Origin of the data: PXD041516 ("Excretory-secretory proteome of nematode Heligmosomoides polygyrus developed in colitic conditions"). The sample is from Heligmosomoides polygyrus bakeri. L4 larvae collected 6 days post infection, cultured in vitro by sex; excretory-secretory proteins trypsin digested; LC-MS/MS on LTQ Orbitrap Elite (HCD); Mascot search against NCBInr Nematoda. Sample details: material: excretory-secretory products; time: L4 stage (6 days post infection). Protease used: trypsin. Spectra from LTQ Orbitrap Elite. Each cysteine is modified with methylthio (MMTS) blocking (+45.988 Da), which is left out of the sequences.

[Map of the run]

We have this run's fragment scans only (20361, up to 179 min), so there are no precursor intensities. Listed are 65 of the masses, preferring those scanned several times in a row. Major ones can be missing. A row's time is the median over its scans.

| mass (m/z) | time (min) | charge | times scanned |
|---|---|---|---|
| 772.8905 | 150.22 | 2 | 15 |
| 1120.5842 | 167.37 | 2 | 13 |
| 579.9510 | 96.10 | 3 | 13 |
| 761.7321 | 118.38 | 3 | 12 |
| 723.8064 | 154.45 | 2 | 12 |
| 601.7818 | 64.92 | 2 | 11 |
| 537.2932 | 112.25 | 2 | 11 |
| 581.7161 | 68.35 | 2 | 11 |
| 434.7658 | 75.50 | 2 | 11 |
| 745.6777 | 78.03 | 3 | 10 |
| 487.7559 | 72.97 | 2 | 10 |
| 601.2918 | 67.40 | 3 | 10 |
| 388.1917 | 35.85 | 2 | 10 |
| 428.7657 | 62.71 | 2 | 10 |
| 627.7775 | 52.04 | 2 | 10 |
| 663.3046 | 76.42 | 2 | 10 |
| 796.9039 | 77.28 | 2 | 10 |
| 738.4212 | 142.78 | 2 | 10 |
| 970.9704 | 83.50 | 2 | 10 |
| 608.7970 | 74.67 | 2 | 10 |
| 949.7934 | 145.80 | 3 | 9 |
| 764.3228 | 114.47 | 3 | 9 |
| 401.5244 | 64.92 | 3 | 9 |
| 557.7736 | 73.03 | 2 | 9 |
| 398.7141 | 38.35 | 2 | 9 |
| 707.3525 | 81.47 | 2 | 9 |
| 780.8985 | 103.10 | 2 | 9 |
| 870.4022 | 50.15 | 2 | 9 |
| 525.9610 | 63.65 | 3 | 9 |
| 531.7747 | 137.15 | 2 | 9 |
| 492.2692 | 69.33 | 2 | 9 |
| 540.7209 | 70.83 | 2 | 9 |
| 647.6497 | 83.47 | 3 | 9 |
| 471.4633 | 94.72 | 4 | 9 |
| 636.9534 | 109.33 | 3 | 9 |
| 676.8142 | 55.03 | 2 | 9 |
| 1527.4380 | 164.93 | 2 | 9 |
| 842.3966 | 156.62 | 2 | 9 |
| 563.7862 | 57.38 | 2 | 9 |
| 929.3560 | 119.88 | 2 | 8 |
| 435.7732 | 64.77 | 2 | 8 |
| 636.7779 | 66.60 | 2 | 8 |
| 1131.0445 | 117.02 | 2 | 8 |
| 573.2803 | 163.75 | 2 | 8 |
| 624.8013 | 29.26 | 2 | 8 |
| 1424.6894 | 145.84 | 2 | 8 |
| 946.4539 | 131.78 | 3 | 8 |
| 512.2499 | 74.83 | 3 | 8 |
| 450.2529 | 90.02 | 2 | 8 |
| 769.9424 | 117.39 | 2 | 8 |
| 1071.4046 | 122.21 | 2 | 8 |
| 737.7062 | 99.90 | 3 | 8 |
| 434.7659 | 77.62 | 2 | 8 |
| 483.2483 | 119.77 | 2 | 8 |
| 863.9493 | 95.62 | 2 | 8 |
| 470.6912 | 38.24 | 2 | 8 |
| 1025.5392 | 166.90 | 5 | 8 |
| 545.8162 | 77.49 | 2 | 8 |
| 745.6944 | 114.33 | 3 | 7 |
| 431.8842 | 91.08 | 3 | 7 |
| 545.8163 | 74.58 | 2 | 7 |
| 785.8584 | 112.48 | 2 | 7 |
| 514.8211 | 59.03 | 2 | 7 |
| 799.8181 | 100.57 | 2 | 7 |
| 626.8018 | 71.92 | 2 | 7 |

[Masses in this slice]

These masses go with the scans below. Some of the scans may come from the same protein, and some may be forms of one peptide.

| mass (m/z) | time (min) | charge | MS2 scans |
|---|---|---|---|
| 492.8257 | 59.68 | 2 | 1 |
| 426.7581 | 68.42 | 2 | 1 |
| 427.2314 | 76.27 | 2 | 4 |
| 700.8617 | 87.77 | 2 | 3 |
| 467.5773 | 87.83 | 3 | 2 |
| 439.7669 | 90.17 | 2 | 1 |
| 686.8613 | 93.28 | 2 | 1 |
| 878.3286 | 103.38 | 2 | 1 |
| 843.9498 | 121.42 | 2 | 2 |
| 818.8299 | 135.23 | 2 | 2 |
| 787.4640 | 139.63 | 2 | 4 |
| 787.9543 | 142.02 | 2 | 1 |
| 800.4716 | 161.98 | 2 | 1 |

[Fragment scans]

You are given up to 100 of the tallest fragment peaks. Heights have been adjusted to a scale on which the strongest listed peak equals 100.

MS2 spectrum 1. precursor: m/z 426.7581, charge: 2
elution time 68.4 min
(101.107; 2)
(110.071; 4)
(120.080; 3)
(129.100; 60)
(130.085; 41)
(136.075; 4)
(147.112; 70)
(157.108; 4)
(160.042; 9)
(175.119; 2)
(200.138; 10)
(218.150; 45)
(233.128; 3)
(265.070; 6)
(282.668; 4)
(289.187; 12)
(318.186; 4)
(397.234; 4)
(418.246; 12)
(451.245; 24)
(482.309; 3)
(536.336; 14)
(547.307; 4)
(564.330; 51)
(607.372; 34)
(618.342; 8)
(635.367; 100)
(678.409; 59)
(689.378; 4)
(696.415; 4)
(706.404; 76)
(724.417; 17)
Call: RFFLAAK
Estimated probability: 0.99
Protein: Sushi domain-containing protein (HPBE_LOCUS1973, A0A183F730)
Ion assignments: b5 635.367, b6 706.404, y1 147.112, a6 678.409, b4 564.330, y2 218.150, y1-NH3 130.085, a5 607.372, b3 451.245, a4 536.336, y3 289.187, p-NH3 2+ 418.246, y2-H2O 200.138, b5-NH3 618.342, b5 2+ 318.186, b4 2+ 282.668, b6-NH3 689.378, b4-NH3 547.307, y6 696.415, imm F 120.080, imm K 101.107

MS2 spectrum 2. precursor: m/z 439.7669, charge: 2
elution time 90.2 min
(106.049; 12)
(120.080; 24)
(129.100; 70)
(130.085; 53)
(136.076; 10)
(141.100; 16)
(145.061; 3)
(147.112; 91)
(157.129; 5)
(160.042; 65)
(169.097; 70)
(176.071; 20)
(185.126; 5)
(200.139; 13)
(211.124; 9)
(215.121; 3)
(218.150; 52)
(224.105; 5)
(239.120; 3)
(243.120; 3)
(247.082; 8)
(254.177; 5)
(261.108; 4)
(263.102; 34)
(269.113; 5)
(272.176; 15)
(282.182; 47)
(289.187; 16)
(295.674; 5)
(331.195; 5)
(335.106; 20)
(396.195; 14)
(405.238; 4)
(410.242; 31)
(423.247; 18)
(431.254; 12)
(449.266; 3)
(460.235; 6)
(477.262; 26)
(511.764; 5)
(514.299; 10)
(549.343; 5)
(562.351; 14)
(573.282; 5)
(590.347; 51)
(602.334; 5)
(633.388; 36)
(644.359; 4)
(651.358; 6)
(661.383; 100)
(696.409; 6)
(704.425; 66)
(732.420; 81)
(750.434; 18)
Against scan 1, the neutral mass is about 26.02 Da heavier. Recurring here: that scan's y1, y2, y3 and y6. Shifted by that mass, divided by the ion's charge: that scan's b3 to 477.262, b4 to 590.347, b4 2+ to 295.674, b5 to 661.383, b5 2+ to 331.195.
Call: [Delta:H(2)C(2)]-RFFLAAK
Estimated probability: 0.90
Protein: Sushi domain-containing protein (HPBE_LOCUS1973, A0A183F730)
Ion assignments: b5 661.383, y1 147.112, b6 732.420, a6 704.425, y1-NH3 130.085, y2 218.150, b4 590.347, a5 633.388, b3 477.262, imm F 120.080, y3 289.187, a4 562.351, y2-H2O 200.139, p-NH3 2+ 431.254, b3-NH3 460.235, y6 696.409, y5 549.343, b4 2+ 295.674, b5 2+ 331.195, b5-NH3 644.359, a3 449.266

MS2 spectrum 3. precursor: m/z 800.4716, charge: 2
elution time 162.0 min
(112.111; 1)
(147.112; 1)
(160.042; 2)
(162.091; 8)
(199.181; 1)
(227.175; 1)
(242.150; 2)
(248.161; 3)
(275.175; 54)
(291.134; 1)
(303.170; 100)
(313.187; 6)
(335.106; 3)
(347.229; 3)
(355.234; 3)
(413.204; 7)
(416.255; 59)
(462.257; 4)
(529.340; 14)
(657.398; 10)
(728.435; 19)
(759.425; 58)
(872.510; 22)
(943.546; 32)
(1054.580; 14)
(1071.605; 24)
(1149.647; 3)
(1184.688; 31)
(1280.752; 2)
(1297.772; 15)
Call: [Delta:H(2)C(2)]-IYILQALPSLDVTK
Estimated probability: 0.85
Protein: SGNH domain-containing protein (HPBE_LOCUS4398, A0A3P7WJ20)
Ion assignments: b2 303.170, b3 416.255, y7 759.425, a2 275.175, y9 943.546, y11 1184.688, y10 1071.605, y8 872.510, b6 728.435, y12 1297.772, y10-NH3 1054.580, b4 529.340, b5 657.398, PSLD internal 413.204, LQA internal 313.187, y4 462.257, y3 347.229, y2 248.161, ILQ internal 355.234, y12-NH3 1280.752, LQ internal 242.150, a1 112.111, y1 147.112, IL internal 227.175, IL-CO internal 199.181

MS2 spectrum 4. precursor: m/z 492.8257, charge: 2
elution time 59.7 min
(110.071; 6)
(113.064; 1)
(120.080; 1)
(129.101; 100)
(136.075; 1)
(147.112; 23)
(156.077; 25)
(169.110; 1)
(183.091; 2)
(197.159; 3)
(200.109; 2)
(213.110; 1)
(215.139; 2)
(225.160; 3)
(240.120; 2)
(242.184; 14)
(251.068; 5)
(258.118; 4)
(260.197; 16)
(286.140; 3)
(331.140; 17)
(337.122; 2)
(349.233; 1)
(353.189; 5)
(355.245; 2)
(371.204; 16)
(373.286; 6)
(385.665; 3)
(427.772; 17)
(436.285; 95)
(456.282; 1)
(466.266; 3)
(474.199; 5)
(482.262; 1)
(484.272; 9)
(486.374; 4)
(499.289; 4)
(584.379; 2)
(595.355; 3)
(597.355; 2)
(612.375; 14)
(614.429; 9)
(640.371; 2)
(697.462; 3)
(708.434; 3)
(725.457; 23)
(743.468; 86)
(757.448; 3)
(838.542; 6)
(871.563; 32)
Call: IKEQLIIK
Estimated probability: 0.99
Protein: SGNH domain-containing protein (HPBE_LOCUS4398, A0A3P7WJ20)
Ion assignments: y1-H2O 129.101, y7 2+ 436.285, y6 743.468, y7 871.563, b6 725.457, y1 147.112, y7-NH3 2+ 427.772, y2 260.197, b2 242.184, b5 612.375, y5 614.429, y3 373.286, b7 838.542, b4 499.289, b2-NH3 225.160, a6 697.462, b6-NH3 708.434, a5 584.379, b4-NH3 482.262

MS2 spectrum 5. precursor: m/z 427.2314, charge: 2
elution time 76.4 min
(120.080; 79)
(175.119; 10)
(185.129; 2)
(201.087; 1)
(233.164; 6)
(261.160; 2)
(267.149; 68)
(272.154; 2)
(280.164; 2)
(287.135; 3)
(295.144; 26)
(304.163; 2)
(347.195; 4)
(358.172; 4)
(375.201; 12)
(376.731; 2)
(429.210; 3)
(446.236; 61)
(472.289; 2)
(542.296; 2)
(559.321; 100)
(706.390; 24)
Call: FFIAAER
Estimated probability: 0.99
Protein: Sushi domain-containing protein (HPBE_LOCUS1973, A0A183F730)
Ion assignments: y5 559.321, imm F 120.080, a2 267.149, y4 446.236, b2 295.144, y6 706.390, y3 375.201, y1 175.119, FI-CO internal 233.164, y3-NH3 358.172, y2-NH3 287.135, y4-NH3 429.210, y5-NH3 542.296, y5 2+ 280.164, FI internal 261.160, IA internal 185.129, y2 304.163, AE internal 201.087

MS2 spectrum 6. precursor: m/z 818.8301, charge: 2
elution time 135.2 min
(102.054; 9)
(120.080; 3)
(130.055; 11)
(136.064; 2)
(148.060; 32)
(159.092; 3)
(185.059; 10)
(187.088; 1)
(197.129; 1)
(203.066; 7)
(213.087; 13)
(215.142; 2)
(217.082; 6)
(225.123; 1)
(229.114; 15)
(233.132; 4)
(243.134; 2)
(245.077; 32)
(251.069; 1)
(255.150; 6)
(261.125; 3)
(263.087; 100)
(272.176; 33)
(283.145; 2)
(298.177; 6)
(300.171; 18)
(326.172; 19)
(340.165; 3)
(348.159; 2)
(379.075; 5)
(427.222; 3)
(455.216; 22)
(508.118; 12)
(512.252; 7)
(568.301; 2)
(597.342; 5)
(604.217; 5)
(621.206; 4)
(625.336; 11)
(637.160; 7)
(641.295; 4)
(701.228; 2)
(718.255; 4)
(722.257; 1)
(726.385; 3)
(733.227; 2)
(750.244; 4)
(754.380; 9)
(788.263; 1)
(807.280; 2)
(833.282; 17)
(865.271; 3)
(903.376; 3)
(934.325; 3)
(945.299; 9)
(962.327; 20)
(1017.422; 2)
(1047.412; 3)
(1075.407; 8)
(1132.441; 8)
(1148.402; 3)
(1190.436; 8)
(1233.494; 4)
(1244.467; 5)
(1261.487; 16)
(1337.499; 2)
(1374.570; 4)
Call: WLPDIECNDEIDE
Estimated probability: 0.99
Protein: Sushi domain-containing protein (HPBE_LOCUS1973, A0A183F730)
Ion assignments: y2 263.087, a2 272.176, y1 148.060, y2-H2O 245.077, PDIE internal 455.216, LPD internal 326.172, b2 300.171, b10 1261.487, PD internal 213.087, ECND internal 508.118, b5 625.336, b6 754.380, imm E 102.054, b9 1132.441, b4 512.252, a5 597.342, CND internal 379.075, b10-NH3 1244.467, PDIECN internal 718.255, b11 1374.570, a10 1233.494, imm W 159.092, a6 726.385, y7-H2O 865.271, b7 903.376, b8 1017.422, y11 1337.499, IE internal 243.134, IE-H2O internal 225.123

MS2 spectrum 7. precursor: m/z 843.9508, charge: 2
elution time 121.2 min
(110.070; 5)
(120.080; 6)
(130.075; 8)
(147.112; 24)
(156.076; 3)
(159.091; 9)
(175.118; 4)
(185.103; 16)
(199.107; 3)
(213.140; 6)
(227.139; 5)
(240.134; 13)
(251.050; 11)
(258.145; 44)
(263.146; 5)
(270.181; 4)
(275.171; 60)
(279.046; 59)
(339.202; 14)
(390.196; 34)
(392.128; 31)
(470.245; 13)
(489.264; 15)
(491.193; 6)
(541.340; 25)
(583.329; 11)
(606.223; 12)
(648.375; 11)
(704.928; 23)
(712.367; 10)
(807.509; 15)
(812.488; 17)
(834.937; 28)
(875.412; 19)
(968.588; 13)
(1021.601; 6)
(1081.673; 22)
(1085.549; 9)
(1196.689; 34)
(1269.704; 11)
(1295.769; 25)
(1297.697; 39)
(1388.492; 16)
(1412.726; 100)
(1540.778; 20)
Call: CEIVDIRPLLVDQK
Estimated probability: 0.99
Protein: SGNH domain-containing protein (HPBE_LOCUS4398, A0A3P7WJ20)
Ion assignments: b12 1412.726, y2 275.171, b2 279.046, y2-NH3 258.145, b11 1297.697, y3 390.196, y10 1196.689, b3 392.128, p-H2O 2+ 834.937, y11 1295.769, y9 2+ 541.340, y1 147.112, y12 2+ 704.928, y9 1081.673, b13 1540.778, b7 875.412, y7 812.488, y4 489.264, y8 968.588, b5 606.223, a11 1269.704, a2 251.050, b9 1085.549, b4 491.193

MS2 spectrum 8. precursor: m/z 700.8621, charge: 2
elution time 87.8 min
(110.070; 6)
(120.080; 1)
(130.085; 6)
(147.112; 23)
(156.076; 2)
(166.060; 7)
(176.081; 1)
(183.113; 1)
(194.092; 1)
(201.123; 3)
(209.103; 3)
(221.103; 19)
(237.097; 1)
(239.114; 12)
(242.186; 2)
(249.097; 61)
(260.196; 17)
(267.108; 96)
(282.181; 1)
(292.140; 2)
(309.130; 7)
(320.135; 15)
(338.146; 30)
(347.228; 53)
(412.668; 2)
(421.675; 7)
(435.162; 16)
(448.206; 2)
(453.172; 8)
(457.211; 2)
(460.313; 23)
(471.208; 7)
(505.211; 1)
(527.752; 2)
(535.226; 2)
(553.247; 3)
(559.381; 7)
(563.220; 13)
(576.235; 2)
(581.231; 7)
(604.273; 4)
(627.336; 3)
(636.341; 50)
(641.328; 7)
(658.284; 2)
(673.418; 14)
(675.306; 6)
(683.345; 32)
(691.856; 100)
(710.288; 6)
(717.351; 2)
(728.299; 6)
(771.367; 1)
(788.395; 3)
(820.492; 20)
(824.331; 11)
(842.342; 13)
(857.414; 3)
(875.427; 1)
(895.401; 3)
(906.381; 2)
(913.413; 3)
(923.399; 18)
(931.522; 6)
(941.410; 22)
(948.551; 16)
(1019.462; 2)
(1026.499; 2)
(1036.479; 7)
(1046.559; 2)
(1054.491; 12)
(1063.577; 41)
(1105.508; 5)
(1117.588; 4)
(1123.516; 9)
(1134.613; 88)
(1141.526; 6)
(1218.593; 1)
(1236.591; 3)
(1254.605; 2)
Call: EHADQFNVISLK
Estimated probability: 0.99
Protein: SGNH domain-containing protein (HPBE_LOCUS4398, A0A3P7WJ20)
Ion assignments: p-H2O 2+ 691.856, b2 267.108, y10 1134.613, b2-H2O 249.097, y3 347.228, y11 2+ 636.341, y9 1063.577, b3 338.146, y4 460.313, y1 147.112, b8 941.410, y7 820.492, b8-H2O 923.399, y2 260.196, b4-H2O 435.162, y8 948.551, b3-H2O 320.135, y6 673.418, b7 842.342, b5-H2O 563.220, b9 1054.491, a2 239.114, b7-H2O 824.331, b10-H2O 1123.516, b4 453.172, b9-H2O 1036.479, b7 2+ 421.675, b8 2+ 471.208, b5 581.231, y5 559.381, y1-NH3 130.085, b6 728.299, y8-NH3 931.522, b6-H2O 710.288, imm H 110.070, b10 1141.526, y10-NH3 1117.588, y11-H2O 2+ 627.336, HA internal 209.103, b11-H2O 1236.591, a8 913.413, IS internal 201.123, b7-H2O 2+ 412.668, y9-NH3 1046.559, b11 1254.605, b9 2+ 527.752, y2-H2O 242.186, a9 1026.499, IS-H2O internal 183.113, imm F 120.080

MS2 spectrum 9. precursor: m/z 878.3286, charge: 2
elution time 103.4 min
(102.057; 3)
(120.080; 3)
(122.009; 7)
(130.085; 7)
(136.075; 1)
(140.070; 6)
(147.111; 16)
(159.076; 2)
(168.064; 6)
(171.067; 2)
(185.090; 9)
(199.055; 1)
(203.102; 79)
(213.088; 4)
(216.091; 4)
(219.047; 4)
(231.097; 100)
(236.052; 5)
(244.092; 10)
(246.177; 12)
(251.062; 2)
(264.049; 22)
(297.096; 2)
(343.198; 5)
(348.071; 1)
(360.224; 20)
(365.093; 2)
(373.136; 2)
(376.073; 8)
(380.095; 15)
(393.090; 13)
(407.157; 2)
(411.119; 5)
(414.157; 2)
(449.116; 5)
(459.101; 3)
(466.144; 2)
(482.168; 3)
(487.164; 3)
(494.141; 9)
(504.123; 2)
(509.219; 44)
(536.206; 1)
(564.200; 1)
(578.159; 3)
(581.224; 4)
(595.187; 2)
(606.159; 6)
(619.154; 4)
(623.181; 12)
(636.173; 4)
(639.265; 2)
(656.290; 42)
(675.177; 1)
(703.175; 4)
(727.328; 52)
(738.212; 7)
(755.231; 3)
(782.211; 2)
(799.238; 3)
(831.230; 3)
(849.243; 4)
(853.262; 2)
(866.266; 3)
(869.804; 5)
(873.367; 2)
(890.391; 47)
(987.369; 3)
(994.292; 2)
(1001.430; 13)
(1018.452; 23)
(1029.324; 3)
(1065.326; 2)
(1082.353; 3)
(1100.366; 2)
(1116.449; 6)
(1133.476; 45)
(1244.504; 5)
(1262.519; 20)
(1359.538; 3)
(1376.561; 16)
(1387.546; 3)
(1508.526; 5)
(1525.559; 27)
Call: TECNEDQYAFCNVK
Estimated probability: 0.99
Protein: Sushi domain-containing protein (HPBE_LOCUS1973, A0A183F730)
Ion assignments: b2 231.097, a2 203.102, y6 727.328, y7 890.391, y9 1133.476, y4 509.219, y5 656.290, y12 1525.559, y8 1018.452, CN internal 264.049, y10 1262.519, y3 360.224, y11 1376.561, y1 147.111, b3 380.095, y8-NH3 1001.430, ECN internal 393.090, b5 623.181, NE internal 244.092, b4 494.141, y1-NH3 130.085, b6 738.212, b5-NH3 606.159, y9-NH3 1116.449, FCN internal 411.119, CN-CO internal 236.052, y12-NH3 1508.526, y10-H2O 1244.504, y3-NH3 343.198, b7-NH3 849.243, b2-H2O 213.088, b8 1029.324, b7 866.266, imm F 120.080, y11-NH3 1359.538, b9-H2O 1082.353, b9 1100.366, y5-NH3 639.265, EDQ internal 373.136, DQY internal 407.157, a5 595.187, a4 466.144, y7-NH3 873.367, imm Y 136.075

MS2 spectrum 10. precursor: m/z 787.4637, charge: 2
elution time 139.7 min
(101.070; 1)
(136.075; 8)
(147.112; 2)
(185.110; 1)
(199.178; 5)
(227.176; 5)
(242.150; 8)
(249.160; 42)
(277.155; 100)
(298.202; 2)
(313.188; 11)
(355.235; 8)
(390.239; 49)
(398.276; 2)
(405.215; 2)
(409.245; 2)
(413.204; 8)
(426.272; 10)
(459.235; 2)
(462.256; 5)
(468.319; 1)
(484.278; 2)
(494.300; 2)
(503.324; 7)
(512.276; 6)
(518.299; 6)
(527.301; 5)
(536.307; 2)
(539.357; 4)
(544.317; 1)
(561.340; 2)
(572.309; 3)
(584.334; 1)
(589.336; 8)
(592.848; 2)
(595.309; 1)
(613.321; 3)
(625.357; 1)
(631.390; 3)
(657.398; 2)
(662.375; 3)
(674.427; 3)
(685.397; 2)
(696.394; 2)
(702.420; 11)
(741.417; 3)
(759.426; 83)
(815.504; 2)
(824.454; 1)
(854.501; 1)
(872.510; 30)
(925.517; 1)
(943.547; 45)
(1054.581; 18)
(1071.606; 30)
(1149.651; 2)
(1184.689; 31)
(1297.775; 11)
Against scan 3, the neutral mass is about 26.02 Da lighter. The peaks in common include scan 3's y1, y4, y7, y8, y9, y10, y11 and y12. Shifted by that mass: scan 3's b2 to 277.155, b3 to 390.239, b4 to 503.324, b6 to 702.420.
Call: IYILQALPSLDVTK
Estimated probability: 0.99
Protein: SGNH domain-containing protein (HPBE_LOCUS4398, A0A3P7WJ20)
Ion assignments: b2 277.155, y7 759.426, b3 390.239, y9 943.547, a2 249.160, y11 1184.689, y10 1071.606, y8 872.510, y10-NH3 1054.581, LQA internal 313.188, y12 1297.775, b6 702.420, ILQA internal 426.272, imm Y 136.075, ILQ internal 355.235, LQ internal 242.150, PSLD internal 413.204, b4 503.324, YILQ internal 518.299, IL internal 227.176, y4 462.256, y10-H2O 2+ 527.301, y7-H2O 741.417, y6 662.375, PSLDVT internal 613.321, a6 674.427, b6-NH3 685.397, b7 815.504, y10 2+ 536.307, y1 147.112, y11 2+ 592.848, imm Q 101.070, y8-H2O 854.501, y11-NH3 2+ 584.334

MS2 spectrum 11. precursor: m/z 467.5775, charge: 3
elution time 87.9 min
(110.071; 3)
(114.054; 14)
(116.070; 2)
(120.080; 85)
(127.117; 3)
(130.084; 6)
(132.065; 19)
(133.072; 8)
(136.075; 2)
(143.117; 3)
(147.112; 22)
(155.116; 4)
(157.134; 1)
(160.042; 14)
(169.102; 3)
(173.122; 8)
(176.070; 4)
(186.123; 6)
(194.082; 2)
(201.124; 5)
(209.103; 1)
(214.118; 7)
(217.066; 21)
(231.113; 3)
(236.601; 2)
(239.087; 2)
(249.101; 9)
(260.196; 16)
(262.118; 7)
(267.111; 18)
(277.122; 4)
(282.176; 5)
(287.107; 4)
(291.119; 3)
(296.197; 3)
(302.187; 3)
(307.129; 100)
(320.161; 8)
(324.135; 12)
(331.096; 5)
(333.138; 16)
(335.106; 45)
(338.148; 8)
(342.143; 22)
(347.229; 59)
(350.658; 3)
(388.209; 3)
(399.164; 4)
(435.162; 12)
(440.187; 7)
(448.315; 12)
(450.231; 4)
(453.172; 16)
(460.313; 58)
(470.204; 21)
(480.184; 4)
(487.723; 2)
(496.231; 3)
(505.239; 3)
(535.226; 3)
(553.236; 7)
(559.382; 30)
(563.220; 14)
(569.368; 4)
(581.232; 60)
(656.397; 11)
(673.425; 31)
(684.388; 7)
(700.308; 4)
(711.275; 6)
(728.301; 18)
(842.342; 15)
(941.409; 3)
Same neutral mass as scan 8, at another charge and at about the same time. Recurring here: scan 8's b7, b8, y1, y2, y3, y4, y5 and y6.
Call: EHADQFNVISLK
Estimated probability: 0.99
Protein: SGNH domain-containing protein (HPBE_LOCUS4398, A0A3P7WJ20)
Ion assignments: imm F 120.080, b5 581.232, y3 347.229, y4 460.313, y6 673.425, y5 559.382, y1 147.112, b2 267.111, b6 728.301, b4 453.172, y2 260.196, b7 842.342, b5-H2O 563.220, b4-H2O 435.162, y6-NH3 656.397, b2-H2O 249.101, b3 338.148, FN internal 262.118, NV internal 214.118, a5 553.236, NV-CO internal 186.123, b6-NH3 711.275, IS internal 201.124, a6 700.308, b5 2+ 291.119, imm H 110.071, b8 941.409, HA internal 209.103

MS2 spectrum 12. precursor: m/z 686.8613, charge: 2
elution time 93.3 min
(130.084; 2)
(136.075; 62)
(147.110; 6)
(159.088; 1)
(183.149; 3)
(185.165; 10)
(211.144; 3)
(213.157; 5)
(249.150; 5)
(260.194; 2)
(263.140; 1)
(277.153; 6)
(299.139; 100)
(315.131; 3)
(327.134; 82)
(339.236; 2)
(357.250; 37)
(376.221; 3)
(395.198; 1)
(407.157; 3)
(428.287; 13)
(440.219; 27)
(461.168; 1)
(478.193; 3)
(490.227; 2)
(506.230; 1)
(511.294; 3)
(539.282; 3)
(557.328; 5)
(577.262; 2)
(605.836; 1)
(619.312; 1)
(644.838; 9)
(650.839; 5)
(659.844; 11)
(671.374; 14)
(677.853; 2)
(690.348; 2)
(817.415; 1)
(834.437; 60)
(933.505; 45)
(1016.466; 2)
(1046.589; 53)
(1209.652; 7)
Call: YYLVYNEAPIK
Estimated probability: 0.99
Protein: SGNH domain-containing protein (HPBE_LOCUS4398, A0A3P7WJ20)
Ion assignments: a2 299.139, b2 327.134, imm Y 136.075, y7 834.437, y9 1046.589, y8 933.505, y3 357.250, b3 440.219, y6 671.374, y4 428.287, y10 1209.652, YL internal 277.153, y5 557.328, YLV internal 376.221, YNEA internal 478.193, a4 511.294, PI internal 211.144, YNE internal 407.157, NEA internal 315.131, PI-CO internal 183.149, b4 539.282, y3-H2O 339.236, b8 1016.466, y1-NH3 130.084, y2 260.194, p-H2O 2+ 677.853, y7-NH3 817.415, VY internal 263.140

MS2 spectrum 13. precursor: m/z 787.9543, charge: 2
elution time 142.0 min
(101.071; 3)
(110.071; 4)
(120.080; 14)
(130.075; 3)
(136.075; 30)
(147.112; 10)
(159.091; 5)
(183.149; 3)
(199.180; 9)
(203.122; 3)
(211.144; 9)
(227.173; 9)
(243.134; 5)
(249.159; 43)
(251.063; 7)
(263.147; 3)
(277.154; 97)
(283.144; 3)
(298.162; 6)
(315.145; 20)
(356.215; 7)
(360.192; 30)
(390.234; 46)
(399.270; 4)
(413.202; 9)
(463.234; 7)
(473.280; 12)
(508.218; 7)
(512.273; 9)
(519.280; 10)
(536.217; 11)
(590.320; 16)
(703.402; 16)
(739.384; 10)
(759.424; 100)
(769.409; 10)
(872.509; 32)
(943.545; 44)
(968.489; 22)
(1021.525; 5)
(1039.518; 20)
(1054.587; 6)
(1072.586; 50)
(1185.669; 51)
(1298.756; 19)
Compared with scan 10, the neutral mass is about 0.98 Da heavier. Shared peaks include that scan's b2, b3, y1, y7, y8 and y9. Moved by the same mass: scan 10's b6 to 703.402, y10 to 1072.586, y11 to 1185.669, y12 to 1298.756.
Call: IYILQ[Deamidated]ALPSLDVTK
Estimated probability: 0.99
Protein: SGNH domain-containing protein (HPBE_LOCUS4398, A0A3P7WJ20)
Ion assignments: y7 759.424, b2 277.154, y11 1185.669, y10 1072.586, b3 390.234, y9 943.545, a2 249.159, y8 872.509, imm Y 136.075, y12 1298.756, b6 703.402, YILQ[Deamidated] internal 519.280, y1 147.112, IL-CO internal 199.180, IL internal 227.173, LP internal 211.144, PSLDV internal 512.273, PSLD internal 413.202, ILQ[Deamidated] internal 356.215, LQ[Deamidated] internal 243.134, LP-CO internal 183.149

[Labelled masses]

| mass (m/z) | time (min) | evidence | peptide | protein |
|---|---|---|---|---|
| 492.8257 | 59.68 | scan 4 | IKEQLIIK | SGNH domain-containing protein (A0A3P7WJ20) |
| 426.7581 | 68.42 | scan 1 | RFFLAAK | Sushi domain-containing protein (A0A183F730) |
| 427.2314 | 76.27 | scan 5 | FFIAAER | Sushi domain-containing protein (A0A183F730) |
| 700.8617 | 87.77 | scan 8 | EHADQFNVISLK | SGNH domain-containing protein (A0A3P7WJ20) |
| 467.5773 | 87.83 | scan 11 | EHADQFNVISLK | SGNH domain-containing protein (A0A3P7WJ20) |
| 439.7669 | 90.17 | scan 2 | [Delta:H(2)C(2)]-RFFLAAK | Sushi domain-containing protein (A0A183F730) |
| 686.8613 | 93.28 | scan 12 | YYLVYNEAPIK | SGNH domain-containing protein (A0A3P7WJ20) |
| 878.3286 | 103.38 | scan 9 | TECNEDQYAFCNVK | Sushi domain-containing protein (A0A183F730) |
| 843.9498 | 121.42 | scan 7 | CEIVDIRPLLVDQK | SGNH domain-containing protein (A0A3P7WJ20) |
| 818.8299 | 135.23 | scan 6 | WLPDIECNDEIDE | Sushi domain-containing protein (A0A183F730) |
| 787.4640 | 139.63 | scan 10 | IYILQALPSLDVTK | SGNH domain-containing protein (A0A3P7WJ20) |
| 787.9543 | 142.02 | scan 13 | IYILQ[Deamidated]ALPSLDVTK | SGNH domain-containing protein (A0A3P7WJ20) |
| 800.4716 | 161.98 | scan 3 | [Delta:H(2)C(2)]-IYILQALPSLDVTK | SGNH domain-containing protein (A0A3P7WJ20) |

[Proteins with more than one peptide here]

- Scans 1, 2, 5, 6 and 9: 4 peptides of Sushi domain-containing protein (HPBE_LOCUS1973, A0A183F730). These scans cover residues 69-75, 124-137, 144-150 and 194-206 of its 206 residues.
- Scans 3, 4, 7, 8, 10, 11, 12 and 13: 5 peptides of SGNH domain-containing protein (HPBE_LOCUS4398, A0A3P7WJ20). These scans cover residues 129-140, 214-238, 240-247 and 266-279 of its 324 residues.